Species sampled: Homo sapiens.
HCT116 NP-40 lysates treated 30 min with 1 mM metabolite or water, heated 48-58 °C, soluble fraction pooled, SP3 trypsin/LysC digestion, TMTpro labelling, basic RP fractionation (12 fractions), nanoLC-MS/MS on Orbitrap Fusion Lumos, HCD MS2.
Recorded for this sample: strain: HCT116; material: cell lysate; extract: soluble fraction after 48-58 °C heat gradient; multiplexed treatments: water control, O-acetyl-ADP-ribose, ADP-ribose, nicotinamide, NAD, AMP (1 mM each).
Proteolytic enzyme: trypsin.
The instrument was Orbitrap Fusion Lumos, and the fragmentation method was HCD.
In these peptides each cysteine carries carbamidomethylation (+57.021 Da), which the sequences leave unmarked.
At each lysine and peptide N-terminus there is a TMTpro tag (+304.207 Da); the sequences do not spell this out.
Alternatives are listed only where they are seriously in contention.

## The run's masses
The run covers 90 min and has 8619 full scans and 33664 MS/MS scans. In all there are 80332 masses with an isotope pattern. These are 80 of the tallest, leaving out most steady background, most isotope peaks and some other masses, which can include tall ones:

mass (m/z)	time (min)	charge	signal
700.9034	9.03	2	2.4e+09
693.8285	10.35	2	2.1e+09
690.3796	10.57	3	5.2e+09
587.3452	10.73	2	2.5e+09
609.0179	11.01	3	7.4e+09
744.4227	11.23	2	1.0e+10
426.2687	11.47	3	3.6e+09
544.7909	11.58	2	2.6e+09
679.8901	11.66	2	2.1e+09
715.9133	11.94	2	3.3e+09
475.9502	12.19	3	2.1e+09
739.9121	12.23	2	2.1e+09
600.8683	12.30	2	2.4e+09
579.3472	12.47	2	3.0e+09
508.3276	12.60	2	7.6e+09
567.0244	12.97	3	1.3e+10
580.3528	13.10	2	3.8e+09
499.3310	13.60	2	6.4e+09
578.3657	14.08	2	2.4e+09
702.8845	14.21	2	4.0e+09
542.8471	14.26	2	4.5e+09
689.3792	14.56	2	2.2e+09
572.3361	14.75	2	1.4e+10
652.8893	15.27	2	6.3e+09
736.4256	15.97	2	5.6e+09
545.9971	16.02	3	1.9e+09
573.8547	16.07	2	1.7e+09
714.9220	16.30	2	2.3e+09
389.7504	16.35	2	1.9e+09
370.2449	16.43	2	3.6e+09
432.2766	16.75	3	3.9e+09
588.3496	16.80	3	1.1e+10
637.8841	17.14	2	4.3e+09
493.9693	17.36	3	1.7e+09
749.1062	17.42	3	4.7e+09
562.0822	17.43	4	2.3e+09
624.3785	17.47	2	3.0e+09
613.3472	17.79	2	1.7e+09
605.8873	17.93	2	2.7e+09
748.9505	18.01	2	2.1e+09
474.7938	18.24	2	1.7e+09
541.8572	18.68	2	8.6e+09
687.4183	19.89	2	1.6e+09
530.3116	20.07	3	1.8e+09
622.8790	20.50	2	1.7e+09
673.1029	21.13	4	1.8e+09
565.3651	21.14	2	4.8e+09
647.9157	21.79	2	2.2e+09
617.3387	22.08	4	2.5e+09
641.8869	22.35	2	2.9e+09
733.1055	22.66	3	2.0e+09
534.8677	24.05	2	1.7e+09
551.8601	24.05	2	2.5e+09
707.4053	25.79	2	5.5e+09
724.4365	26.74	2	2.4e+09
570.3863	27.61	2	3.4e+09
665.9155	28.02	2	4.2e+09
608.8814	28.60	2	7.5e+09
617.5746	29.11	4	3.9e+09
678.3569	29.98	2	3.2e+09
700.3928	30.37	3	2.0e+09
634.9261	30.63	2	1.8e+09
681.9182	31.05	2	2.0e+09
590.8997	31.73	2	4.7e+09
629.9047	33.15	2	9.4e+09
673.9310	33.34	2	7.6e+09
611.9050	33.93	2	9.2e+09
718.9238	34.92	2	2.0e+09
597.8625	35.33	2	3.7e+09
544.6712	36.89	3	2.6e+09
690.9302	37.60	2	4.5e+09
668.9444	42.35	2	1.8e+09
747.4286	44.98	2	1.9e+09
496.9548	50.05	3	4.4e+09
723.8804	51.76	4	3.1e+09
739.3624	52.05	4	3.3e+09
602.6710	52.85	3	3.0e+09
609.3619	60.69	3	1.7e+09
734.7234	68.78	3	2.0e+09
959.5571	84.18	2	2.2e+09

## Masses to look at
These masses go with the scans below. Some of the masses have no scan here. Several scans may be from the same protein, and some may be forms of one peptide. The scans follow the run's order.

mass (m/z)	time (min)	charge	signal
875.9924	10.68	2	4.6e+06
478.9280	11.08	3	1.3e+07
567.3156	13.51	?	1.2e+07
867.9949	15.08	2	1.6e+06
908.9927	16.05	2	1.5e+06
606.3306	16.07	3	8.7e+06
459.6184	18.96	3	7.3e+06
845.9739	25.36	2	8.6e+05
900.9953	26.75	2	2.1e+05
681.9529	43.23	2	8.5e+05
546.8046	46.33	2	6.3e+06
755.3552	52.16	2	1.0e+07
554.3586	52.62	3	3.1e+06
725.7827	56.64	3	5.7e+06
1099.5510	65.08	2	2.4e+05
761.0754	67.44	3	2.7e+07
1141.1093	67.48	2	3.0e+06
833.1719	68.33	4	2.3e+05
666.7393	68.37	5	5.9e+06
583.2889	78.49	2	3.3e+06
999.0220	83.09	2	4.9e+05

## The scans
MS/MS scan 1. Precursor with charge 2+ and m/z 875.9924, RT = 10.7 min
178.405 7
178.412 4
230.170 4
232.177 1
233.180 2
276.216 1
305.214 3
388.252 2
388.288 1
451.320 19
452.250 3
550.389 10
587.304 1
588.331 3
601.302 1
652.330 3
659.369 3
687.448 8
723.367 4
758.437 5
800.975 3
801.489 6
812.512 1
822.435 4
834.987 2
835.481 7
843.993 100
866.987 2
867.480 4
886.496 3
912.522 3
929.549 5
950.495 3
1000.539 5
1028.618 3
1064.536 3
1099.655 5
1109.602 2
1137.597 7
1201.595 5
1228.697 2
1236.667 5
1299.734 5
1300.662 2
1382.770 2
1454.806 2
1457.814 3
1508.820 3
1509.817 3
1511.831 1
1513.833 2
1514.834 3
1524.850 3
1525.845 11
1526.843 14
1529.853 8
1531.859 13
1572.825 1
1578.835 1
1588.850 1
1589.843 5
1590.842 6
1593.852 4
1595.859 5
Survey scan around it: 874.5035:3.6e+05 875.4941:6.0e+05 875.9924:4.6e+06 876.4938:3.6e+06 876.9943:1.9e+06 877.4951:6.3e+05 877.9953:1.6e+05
Best candidate: M(ox)AEAVQNHVK
Probability correct: 99%
From: Thioredoxin reductase 2, mitochondrial (TXNRD2, Q9NNW7)
Interpreted peaks:
451.320,y1
550.389,y2
687.448,y3
801.489,y4
929.549,y5
1028.618,y6
1099.655,y7
1228.697,y8
1299.734,y9
452.250,b1
652.330,b3
723.367,b4
822.435,b5
950.495,b6
1064.536,b7
1201.595,b8
601.302,b8++
1300.662,b9
912.522,y5-NH3
588.331,b3-CH4SO
659.369,b4-CH4SO
758.437,b5-CH4SO
886.496,b6-CH4SO
1000.539,b7-CH4SO
1137.597,b8-CH4SO
1236.667,b9-CH4SO
843.993,parent-CH4SO++
866.987,parent-H2O++
867.480,parent-NH3++
305.214,intact tag

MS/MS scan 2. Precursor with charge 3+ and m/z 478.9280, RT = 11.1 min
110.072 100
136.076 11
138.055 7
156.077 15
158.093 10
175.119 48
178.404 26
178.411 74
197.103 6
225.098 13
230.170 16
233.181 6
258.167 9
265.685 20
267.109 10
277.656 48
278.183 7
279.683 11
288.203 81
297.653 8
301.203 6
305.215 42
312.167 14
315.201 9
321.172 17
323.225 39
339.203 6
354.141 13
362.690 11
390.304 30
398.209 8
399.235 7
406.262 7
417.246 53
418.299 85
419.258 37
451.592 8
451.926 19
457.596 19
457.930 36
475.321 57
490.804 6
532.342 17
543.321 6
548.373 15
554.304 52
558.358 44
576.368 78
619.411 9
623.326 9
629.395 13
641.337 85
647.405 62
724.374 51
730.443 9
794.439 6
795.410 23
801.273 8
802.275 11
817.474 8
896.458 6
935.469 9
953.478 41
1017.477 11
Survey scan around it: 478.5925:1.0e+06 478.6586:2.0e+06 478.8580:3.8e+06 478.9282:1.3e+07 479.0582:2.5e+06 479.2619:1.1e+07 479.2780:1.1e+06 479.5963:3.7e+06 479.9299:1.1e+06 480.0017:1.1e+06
Best candidate: LGTAM(ox)SHEIR
Probability correct: 99%
From: Neural cell adhesion molecule L1 (L1CAM, P32004)
Interpreted peaks:
175.119,y1
288.203,y2
417.246,y3
554.304,y4
277.656,y4++
641.337,y5
321.172,y5++
1017.477,y9
418.299,b1
475.321,b2
576.368,b3
647.405,b4
794.439,b5
158.093,y1-NH3
399.235,y3-H2O
623.326,y5-H2O
312.167,y5-H2O++
724.374,y6-CH4SO
795.410,y7-CH4SO
896.458,y8-CH4SO
953.478,y9-CH4SO
558.358,b3-H2O
629.395,b4-H2O
730.443,b5-CH4SO
817.474,b6-CH4SO
390.304,a1
548.373,a3
619.411,a4
457.596,parent-CH4SO+++
197.103,int SH-CO
225.098,int SH
267.109,int HE
354.141,int SHE
110.072,imm H
305.215,intact tag

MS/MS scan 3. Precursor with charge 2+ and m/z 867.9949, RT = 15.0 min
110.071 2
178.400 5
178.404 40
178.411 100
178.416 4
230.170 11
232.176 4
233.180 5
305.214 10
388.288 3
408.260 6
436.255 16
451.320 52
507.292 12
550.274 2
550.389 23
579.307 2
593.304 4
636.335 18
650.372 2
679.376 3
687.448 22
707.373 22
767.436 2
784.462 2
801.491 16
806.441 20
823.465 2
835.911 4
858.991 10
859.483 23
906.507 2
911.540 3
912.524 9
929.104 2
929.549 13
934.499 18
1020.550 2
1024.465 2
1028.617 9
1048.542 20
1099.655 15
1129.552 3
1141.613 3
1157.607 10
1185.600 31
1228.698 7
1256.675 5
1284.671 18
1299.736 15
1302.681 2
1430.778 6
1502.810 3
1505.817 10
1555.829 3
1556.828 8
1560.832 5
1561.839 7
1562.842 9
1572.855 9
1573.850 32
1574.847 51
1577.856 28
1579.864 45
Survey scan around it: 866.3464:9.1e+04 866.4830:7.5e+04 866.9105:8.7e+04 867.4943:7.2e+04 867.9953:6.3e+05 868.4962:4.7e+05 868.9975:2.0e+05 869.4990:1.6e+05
Against scan 1, this peptide measures about 15.99 Da lighter. Recurring here: that scan's y2, y3, y4, y5, y6, y7, y8 and y9. Shifted by that mass: that scan's b1 to 436.255, b3 to 636.335, b4 to 707.373, b5 to 806.441, b6 to 934.499.
Best candidate: MAEAVQNHVK
Probability correct: 99%
From: Thioredoxin reductase 2, mitochondrial (TXNRD2, Q9NNW7)
Interpreted peaks:
451.320,y1
550.389,y2
687.448,y3
801.491,y4
929.549,y5
1028.617,y6
1099.655,y7
1228.698,y8
1299.736,y9
650.372,y9++
436.255,b1
507.292,b2
636.335,b3
707.373,b4
806.441,b5
934.499,b6
1048.542,b7
1185.600,b8
593.304,b8++
1284.671,b9
784.462,y4-NH3
912.524,y5-NH3
408.260,a1
679.376,a4
906.507,a6
1020.550,a7
1157.607,a8
1256.675,a9
858.991,parent-H2O++
859.483,parent-NH3++
110.071,imm H
305.214,intact tag

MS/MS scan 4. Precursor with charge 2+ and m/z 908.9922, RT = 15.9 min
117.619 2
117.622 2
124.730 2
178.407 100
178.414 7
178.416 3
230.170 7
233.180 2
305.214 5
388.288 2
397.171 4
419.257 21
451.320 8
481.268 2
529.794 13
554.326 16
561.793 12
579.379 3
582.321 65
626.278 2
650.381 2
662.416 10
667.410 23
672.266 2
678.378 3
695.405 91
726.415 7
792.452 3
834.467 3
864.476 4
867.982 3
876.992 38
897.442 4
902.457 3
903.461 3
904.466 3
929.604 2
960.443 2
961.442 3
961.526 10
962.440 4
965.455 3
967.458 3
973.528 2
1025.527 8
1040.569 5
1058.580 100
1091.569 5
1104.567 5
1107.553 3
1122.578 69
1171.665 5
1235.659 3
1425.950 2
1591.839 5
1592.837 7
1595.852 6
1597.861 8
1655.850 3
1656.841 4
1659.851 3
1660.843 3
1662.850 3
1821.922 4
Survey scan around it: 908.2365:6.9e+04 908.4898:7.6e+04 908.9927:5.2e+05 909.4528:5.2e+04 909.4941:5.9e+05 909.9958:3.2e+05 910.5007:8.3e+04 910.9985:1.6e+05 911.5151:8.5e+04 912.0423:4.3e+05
Best candidate: NYIPPSDM(ox)QK
Probability correct: 99%
From: Nectin-3 (NECTIN3, Q9NQS3)
Interpreted peaks:
451.320,y1
579.379,y2
726.415,y3
1025.527,y6
1122.578,y7
561.793,y7++
1235.659,y8
419.257,b1
582.321,b2
695.405,b3
792.452,b4
1091.569,b7
662.416,y3-CH4SO
864.476,y5-CH4SO
961.526,y6-CH4SO
1058.580,y7-CH4SO
1104.567,y7-H2O
529.794,y7-CH4SO++
1171.665,y8-CH4SO
678.378,b3-NH3
554.326,a2
667.410,a3
876.992,parent-CH4SO++
397.171,int PPSD
672.266,int PPSDM(ox)Q
305.214,intact tag

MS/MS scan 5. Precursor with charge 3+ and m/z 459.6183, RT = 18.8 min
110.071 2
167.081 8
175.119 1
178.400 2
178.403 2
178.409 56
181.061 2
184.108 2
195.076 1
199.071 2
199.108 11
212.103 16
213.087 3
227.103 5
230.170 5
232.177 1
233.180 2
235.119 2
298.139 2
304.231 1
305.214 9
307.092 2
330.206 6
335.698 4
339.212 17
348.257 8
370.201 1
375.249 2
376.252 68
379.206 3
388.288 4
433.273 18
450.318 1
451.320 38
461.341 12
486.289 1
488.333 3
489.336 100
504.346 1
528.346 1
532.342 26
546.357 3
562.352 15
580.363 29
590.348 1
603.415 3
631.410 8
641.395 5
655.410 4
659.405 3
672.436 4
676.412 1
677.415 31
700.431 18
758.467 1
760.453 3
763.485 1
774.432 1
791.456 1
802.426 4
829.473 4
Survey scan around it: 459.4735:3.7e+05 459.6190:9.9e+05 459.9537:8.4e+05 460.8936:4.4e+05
Best candidate: ALPNPEK
Probability correct: 99%
From: Ribonucleases P/MRP protein subunit POP1 (POP1, Q99575) (or a close relative)
Interpreted peaks:
451.320,y1
580.363,y2
677.415,y3
339.212,y3++
791.456,y4
376.252,b1
489.336,b2
700.431,b4
562.352,y2-H2O
659.405,y3-H2O
330.206,y3-H2O++
774.432,y4-NH3
348.257,a1
461.341,a2
672.436,a4
184.108,int PN-CO
199.108,int PE-CO
212.103,int PN
227.103,int PE
305.214,intact tag

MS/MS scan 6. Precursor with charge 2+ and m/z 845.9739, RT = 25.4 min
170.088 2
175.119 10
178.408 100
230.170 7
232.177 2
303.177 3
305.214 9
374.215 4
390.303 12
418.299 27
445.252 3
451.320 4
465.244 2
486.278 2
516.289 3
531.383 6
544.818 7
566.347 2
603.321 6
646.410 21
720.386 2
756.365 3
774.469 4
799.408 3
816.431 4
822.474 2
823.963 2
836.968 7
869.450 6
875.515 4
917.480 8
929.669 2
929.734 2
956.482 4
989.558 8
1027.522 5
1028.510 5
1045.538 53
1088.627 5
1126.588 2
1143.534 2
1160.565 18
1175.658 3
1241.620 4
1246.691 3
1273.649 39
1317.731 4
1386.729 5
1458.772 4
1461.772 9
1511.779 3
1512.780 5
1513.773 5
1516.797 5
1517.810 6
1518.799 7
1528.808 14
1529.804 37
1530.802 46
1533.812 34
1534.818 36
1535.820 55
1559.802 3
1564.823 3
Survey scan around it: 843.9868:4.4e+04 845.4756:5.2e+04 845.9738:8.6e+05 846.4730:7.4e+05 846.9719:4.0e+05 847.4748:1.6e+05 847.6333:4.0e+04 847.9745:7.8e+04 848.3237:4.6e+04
Best candidate: ILDQTNVSAAAQR
Probability correct: 99%
From: Heterogeneous nuclear ribonucleoprotein U (HNRNPU, Q00839)
Interpreted peaks:
175.119,y1
303.177,y2
374.215,y3
445.252,y4
516.289,y5
603.321,y6
816.431,y8
917.480,y9
1045.538,y10
1160.565,y11
1273.649,y12
418.299,b1
531.383,b2
646.410,b3
774.469,b4
875.515,b5
989.558,b6
1088.627,b7
1175.658,b8
1246.691,b9
1317.731,b10
799.408,y8-NH3
1027.522,y10-H2O
1028.510,y10-NH3
1143.534,y11-NH3
390.303,a1
836.968,parent-H2O++
305.214,intact tag

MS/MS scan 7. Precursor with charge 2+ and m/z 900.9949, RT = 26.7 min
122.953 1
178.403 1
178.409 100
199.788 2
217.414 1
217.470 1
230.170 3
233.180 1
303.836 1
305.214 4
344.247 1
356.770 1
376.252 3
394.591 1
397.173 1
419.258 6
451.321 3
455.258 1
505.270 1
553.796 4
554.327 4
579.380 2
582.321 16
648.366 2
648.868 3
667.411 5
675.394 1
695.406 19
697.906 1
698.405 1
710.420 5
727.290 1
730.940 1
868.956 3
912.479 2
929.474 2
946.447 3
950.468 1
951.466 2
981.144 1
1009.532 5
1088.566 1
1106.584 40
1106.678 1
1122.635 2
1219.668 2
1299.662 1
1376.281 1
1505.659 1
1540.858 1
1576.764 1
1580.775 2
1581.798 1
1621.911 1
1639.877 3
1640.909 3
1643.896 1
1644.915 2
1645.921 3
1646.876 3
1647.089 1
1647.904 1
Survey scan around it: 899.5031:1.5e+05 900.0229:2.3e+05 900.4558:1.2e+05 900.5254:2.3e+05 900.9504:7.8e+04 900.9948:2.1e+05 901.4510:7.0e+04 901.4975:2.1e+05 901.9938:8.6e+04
Relative to scan 4, this peptide measures about 15.99 Da lighter. Recurring here: that scan's b1, b2, b3, y1 and y2. Shifted by that mass, divided by the ion's charge: that scan's y3 to 710.420, y6 to 1009.532, y7 to 1106.584, y7++ to 553.796, y8 to 1219.668.
Best candidate: NYIPPSDMQK
Probability correct: 99%
From: Nectin-3 (NECTIN3, Q9NQS3)
Interpreted peaks:
451.321,y1
579.380,y2
710.420,y3
912.479,y5
1009.532,y6
505.270,y6++
1106.584,y7
553.796,y7++
1219.668,y8
419.258,b1
582.321,b2
695.406,b3
1088.566,y7-H2O
554.327,a2
667.411,a3
397.173,int PPSD
305.214,intact tag

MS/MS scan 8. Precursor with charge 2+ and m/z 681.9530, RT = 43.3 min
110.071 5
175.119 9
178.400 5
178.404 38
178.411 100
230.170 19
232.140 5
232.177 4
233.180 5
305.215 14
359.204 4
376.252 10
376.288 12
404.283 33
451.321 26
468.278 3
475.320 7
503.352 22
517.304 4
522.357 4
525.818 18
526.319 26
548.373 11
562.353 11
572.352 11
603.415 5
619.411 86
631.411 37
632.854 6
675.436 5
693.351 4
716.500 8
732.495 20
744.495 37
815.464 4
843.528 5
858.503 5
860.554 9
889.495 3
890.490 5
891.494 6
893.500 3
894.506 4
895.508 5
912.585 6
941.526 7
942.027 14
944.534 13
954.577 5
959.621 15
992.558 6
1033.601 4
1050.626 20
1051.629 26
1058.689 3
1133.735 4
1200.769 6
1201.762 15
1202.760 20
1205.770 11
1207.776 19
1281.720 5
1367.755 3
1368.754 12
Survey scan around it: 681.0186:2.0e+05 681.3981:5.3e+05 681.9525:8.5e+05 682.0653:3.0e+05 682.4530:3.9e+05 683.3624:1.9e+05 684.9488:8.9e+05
Best candidate: VVQLPAK
Probability correct: 99%
From: Neural cell adhesion molecule L1 (L1CAM, P32004)
Interpreted peaks:
451.321,y1
522.357,y2
619.411,y3
732.495,y4
860.554,y5
959.621,y6
404.283,b1
503.352,b2
631.411,b3
744.495,b4
912.585,b6
843.528,y5-NH3
376.288,a1
603.415,a3
716.500,a4
305.215,intact tag

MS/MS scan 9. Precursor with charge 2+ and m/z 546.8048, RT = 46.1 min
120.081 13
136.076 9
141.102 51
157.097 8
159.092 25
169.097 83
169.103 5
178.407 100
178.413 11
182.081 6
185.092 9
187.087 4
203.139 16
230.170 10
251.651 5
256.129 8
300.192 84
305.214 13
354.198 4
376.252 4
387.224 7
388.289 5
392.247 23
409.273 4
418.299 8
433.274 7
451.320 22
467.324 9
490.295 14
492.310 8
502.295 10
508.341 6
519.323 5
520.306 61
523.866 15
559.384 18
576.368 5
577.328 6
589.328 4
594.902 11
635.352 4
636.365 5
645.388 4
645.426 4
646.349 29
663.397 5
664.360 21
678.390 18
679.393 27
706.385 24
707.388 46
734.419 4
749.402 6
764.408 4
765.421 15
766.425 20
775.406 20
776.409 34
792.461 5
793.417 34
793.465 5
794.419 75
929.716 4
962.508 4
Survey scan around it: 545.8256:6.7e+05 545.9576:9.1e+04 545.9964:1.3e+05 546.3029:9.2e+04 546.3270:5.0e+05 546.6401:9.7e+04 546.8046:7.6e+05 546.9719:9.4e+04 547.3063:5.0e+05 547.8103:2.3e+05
Best candidate: SQWSPAL
Probability correct: 95%
From: Ubiquitin-conjugating enzyme E2 D1 (UBE2D1, P51668) (or a close relative)
Interpreted peaks:
203.139,y2
300.192,y3
387.224,y4
392.247,b1
520.306,b2
706.385,b3
793.417,b4
502.295,b2-H2O
775.406,b4-H2O
492.310,a2
678.390,a3
765.421,a4
256.129,int SPA
159.092,imm W
305.214,intact tag

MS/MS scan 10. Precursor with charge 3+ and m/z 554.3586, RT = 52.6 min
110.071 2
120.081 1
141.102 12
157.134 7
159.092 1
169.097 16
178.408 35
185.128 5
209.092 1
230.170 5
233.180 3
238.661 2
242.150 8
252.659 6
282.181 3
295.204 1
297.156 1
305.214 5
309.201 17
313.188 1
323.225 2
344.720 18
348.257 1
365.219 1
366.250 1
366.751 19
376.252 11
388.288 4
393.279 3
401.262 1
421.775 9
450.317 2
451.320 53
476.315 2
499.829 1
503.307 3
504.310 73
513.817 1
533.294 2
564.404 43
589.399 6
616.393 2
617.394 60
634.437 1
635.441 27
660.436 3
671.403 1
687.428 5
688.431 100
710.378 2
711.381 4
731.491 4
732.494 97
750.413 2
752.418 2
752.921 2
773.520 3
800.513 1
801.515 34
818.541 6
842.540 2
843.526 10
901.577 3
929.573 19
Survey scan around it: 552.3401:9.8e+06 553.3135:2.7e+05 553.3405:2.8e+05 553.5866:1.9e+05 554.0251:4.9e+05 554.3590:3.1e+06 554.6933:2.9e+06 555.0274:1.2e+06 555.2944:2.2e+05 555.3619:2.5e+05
Best candidate: AQIALQPALK
Probability correct: 99%
From: Superoxide dismutase [Mn], mitochondrial (SOD2, P04179)
Interpreted peaks:
451.320,y1
564.404,y2
635.441,y3
732.494,y4
366.751,y4++
376.252,b1
504.310,b2
617.394,b3
688.431,b4
801.515,b5
929.573,b6
843.526,y5-NH3
671.403,b4-NH3
348.257,a1
476.315,a2
589.399,a3
660.436,a4
773.520,a5
901.577,a6
141.102,int PA-CO
157.134,int IA-CO
169.097,int PA
185.128,int IA
242.150,int QI
282.181,int PAL
297.156,int QPA
313.188,int QIA
305.214,intact tag

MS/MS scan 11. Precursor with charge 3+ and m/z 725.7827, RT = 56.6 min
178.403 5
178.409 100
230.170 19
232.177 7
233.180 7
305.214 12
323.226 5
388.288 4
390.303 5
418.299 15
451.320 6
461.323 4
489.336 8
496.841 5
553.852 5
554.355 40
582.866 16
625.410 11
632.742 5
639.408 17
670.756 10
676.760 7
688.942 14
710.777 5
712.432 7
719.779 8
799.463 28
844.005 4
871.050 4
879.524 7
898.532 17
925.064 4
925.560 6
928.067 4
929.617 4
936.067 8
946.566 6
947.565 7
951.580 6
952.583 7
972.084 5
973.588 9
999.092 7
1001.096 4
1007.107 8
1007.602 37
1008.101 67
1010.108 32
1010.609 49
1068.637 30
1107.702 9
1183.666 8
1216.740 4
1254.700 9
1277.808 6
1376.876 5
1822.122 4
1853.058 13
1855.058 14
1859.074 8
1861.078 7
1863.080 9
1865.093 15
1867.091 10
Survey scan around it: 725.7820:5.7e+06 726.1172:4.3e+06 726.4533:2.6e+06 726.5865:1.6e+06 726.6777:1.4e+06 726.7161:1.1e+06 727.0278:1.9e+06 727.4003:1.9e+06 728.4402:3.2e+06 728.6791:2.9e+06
Best candidate: LAKADGIVSKNF
Probability correct: 99%
From: Small ribosomal subunit protein eS21 (RPS21, P63220)
Interpreted peaks:
712.432,y3
799.463,y4
898.532,y5
1068.637,y7
1183.666,y8
1254.700,y9
844.005,y10++
879.524,y11++
418.299,b1
489.336,b2
461.323,b3++
496.841,b4++
1107.702,b5
554.355,b5++
582.866,b6++
1277.808,b7
639.408,b7++
1376.876,b8
688.942,b8++
390.303,a1
719.779,parent-H2O+++
305.214,intact tag

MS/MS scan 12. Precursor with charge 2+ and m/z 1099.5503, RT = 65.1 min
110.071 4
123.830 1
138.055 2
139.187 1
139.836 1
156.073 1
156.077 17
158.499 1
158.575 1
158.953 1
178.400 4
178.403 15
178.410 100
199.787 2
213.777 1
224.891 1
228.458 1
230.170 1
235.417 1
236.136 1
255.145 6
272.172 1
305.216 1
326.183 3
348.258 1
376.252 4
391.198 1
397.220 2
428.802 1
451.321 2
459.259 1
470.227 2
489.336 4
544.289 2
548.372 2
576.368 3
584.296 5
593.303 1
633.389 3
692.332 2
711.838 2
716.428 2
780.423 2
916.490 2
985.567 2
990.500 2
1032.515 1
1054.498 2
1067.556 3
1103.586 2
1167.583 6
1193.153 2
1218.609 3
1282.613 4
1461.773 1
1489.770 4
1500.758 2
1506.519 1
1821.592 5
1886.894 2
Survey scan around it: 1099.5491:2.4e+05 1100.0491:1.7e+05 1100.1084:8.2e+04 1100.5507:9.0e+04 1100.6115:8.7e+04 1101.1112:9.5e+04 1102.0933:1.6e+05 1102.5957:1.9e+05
Best candidate: ALSGM(ox)CNIDTGLTFAAVH
Probability correct: 99%
From: Ribonucleases P/MRP protein subunit POP1 (POP1, Q99575)
Interpreted peaks:
156.077,y1
255.145,y2
326.183,y3
397.220,y4
544.289,y5
916.490,y9
376.252,b1
489.336,b2
576.368,b3
633.389,b4
780.423,b5
1054.498,b7
1167.583,b8
1282.613,b9
716.428,b5-CH4SO
990.500,b7-CH4SO
1103.586,b8-CH4SO
1218.609,b9-CH4SO
1489.770,b12-CH4SO
348.258,a1
548.372,a3
1067.556,parent-CH4SO++
391.198,int TFAA
110.071,imm H
305.216,intact tag

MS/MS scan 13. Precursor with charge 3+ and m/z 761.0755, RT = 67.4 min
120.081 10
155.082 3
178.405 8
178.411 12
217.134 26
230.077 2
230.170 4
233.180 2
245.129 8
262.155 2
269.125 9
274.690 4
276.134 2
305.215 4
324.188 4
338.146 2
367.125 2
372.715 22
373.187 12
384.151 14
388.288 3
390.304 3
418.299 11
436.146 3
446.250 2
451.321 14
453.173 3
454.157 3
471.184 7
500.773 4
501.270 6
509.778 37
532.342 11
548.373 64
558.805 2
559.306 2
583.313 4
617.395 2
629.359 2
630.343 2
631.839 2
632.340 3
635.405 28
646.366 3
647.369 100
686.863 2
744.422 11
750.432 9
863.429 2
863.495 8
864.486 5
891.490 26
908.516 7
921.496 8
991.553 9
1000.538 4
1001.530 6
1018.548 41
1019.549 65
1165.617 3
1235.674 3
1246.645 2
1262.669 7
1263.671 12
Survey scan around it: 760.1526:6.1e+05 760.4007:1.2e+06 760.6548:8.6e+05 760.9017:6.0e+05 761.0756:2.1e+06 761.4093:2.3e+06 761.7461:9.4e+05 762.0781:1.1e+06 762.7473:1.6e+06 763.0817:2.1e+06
Best candidate: LNDPFQPFPGNDSPK
Probability correct: 99%
From: Epidermal growth factor receptor substrate 15 (EPS15, P42566)
Interpreted peaks:
451.321,y1
548.373,y2
274.690,y2++
635.405,y3
750.432,y4
921.496,y6
1018.548,y7
509.778,y7++
1165.617,y8
583.313,y8++
1262.669,y9
631.839,y9++
418.299,b1
532.342,b2
647.369,b3
744.422,b4
891.490,b5
1019.549,b6
1263.671,b8
617.395,y3-H2O
1000.538,y7-H2O
500.773,y7-H2O++
501.270,y7-NH3++
686.863,y10-H2O++
629.359,b3-H2O
630.343,b3-NH3
1001.530,b6-H2O
1246.645,b8-NH3
390.304,a1
863.495,a5
991.553,a6
1235.674,a8
155.082,int PG
217.134,int PF-CO
230.077,int ND
245.129,int PF
269.125,int PGN
276.134,int FQ
373.187,int PFQ
384.151,int PGND
471.184,int PGNDS
120.081,imm F
305.215,intact tag
632.340,y9++ 13C

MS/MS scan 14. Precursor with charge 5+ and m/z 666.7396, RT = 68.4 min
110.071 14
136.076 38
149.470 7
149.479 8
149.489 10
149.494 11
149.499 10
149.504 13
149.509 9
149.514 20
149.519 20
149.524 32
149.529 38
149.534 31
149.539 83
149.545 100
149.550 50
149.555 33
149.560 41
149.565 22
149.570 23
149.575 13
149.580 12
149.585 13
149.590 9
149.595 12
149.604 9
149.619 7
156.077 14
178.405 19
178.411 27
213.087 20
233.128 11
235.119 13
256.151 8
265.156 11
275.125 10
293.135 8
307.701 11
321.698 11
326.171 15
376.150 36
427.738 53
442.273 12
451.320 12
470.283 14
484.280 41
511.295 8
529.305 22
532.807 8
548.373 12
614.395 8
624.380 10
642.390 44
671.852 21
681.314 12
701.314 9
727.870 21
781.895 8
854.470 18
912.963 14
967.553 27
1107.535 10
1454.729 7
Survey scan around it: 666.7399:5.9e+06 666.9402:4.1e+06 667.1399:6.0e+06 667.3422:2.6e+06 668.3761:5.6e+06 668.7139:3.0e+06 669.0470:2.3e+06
Best candidate: HSLPDLPYDYGALEPHINAQIM(ox)QLHH
Probability correct: 99%
From: Superoxide dismutase [Mn], mitochondrial (SOD2, P04179)
Interpreted peaks:
156.077,y1
293.135,y2
136.076,y3+++
681.314,y5
1107.535,y9
1454.729,y12
727.870,y12++
912.963,y16++
442.273,b1
529.305,b2
265.156,b2++
642.390,b3
321.698,b3++
854.470,b5
427.738,b5++
967.553,b6
484.280,b6++
532.807,b7++
671.852,b9++
781.895,b11++
275.125,y2-H2O
511.295,b2-H2O
256.151,b2-H2O++
624.380,b3-H2O
614.395,a3
326.171,int LPD
376.150,int PYD
701.314,int PDLPYD
110.071,imm H

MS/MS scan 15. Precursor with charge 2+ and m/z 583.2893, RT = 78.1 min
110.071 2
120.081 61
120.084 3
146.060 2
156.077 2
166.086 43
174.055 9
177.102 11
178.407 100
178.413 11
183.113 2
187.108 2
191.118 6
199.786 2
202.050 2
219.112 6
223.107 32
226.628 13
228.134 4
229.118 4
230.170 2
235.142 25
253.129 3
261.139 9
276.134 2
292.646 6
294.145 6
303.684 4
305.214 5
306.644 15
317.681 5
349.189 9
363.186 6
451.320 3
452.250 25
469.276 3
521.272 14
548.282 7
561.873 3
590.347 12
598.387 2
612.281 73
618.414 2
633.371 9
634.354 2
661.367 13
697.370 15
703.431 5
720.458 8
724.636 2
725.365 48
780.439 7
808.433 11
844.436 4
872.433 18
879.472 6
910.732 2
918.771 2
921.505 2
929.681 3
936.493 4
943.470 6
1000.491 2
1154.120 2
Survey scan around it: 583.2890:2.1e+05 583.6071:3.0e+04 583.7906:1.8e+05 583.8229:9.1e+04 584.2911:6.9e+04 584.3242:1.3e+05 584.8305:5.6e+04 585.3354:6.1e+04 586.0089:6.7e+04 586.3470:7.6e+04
Best candidate: M(ox)CLFAGF
Probability correct: 99%
From: Heterogeneous nuclear ribonucleoprotein U (HNRNPU, Q00839)
Interpreted peaks:
166.086,y1
223.107,y2
294.145,y3
452.250,b1
612.281,b2
725.365,b3
872.433,b4
943.470,b5
1000.491,b6
276.134,y3-H2O
548.282,b2-CH4SO
661.367,b3-CH4SO
808.433,b4-CH4SO
879.472,b5-CH4SO
936.493,b6-CH4SO
697.370,a3
844.436,a4
191.118,int FA-CO
219.112,int FA
120.081,imm F
305.214,intact tag

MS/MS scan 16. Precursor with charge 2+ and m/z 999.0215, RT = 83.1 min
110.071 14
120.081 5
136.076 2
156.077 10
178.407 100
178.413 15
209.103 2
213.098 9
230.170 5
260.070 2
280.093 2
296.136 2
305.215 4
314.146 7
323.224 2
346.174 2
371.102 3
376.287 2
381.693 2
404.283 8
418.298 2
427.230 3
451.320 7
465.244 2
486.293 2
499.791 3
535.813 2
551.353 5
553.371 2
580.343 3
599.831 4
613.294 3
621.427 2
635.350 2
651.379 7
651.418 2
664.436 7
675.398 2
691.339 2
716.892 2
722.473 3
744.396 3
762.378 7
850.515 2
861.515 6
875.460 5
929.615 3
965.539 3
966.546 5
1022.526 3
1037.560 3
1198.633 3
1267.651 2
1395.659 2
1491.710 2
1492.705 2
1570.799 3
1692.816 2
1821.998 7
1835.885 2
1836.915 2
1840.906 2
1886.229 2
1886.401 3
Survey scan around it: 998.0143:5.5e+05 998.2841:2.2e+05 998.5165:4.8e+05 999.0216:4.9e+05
Best candidate: unknown

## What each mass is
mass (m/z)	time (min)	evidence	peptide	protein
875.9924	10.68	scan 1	M(ox)AEAVQNHVK	TXNRD2
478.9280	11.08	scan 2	LGTAM(ox)SHEIR	L1CAM
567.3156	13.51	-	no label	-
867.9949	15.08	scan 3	MAEAVQNHVK	TXNRD2
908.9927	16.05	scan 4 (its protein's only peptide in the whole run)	NYIPPSDM(ox)QK	NECTIN3 (rests on one peptide)
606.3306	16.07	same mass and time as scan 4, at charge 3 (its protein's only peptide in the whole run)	NYIPPSDM(ox)QK	NECTIN3 (rests on one peptide)
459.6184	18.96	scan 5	ALPNPEK	POP1 (or a close relative)
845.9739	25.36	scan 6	ILDQTNVSAAAQR	HNRNPU
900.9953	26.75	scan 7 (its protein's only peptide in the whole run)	NYIPPSDMQK	NECTIN3 (rests on one peptide)
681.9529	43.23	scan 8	VVQLPAK	L1CAM
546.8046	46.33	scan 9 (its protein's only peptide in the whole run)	SQWSPAL	UBE2D1 (or a close relative) (rests on one peptide)
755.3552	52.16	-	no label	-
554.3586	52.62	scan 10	AQIALQPALK	SOD2
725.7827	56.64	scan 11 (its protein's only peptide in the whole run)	LAKADGIVSKNF	RPS21 (rests on one peptide)
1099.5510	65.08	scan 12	ALSGM(ox)CNIDTGLTFAAVH	POP1
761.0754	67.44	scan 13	LNDPFQPFPGNDSPK	EPS15
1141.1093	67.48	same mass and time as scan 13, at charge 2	LNDPFQPFPGNDSPK	EPS15
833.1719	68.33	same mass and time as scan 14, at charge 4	HSLPDLPYDYGALEPHINAQIM(ox)QLHH	SOD2
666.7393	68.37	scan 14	HSLPDLPYDYGALEPHINAQIM(ox)QLHH	SOD2
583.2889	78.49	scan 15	M(ox)CLFAGF	HNRNPU
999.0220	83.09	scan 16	no label	-

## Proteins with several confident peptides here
- Scans 2 and 8: 2 peptides of Neural cell adhesion molecule L1 (L1CAM, P32004). These scans cover residues 120-129 and 421-427 of its 1257 residues.
- Scans 5 and 12: 2 peptides of Ribonucleases P/MRP protein subunit POP1 (POP1, Q99575). These scans cover residues 265-282 and 523-529 of its 1024 residues. 1 of the peptides could also come from a close relative.
- Scans 6 and 15: 2 peptides of Heterogeneous nuclear ribonucleoprotein U (HNRNPU, Q00839). These scans cover residues 578-590 and 593-599 of its 825 residues.
- Scans 10 and 14: 2 peptides of Superoxide dismutase [Mn], mitochondrial (SOD2, P04179). These scans cover residues 26-51 and 80-89 of its 222 residues.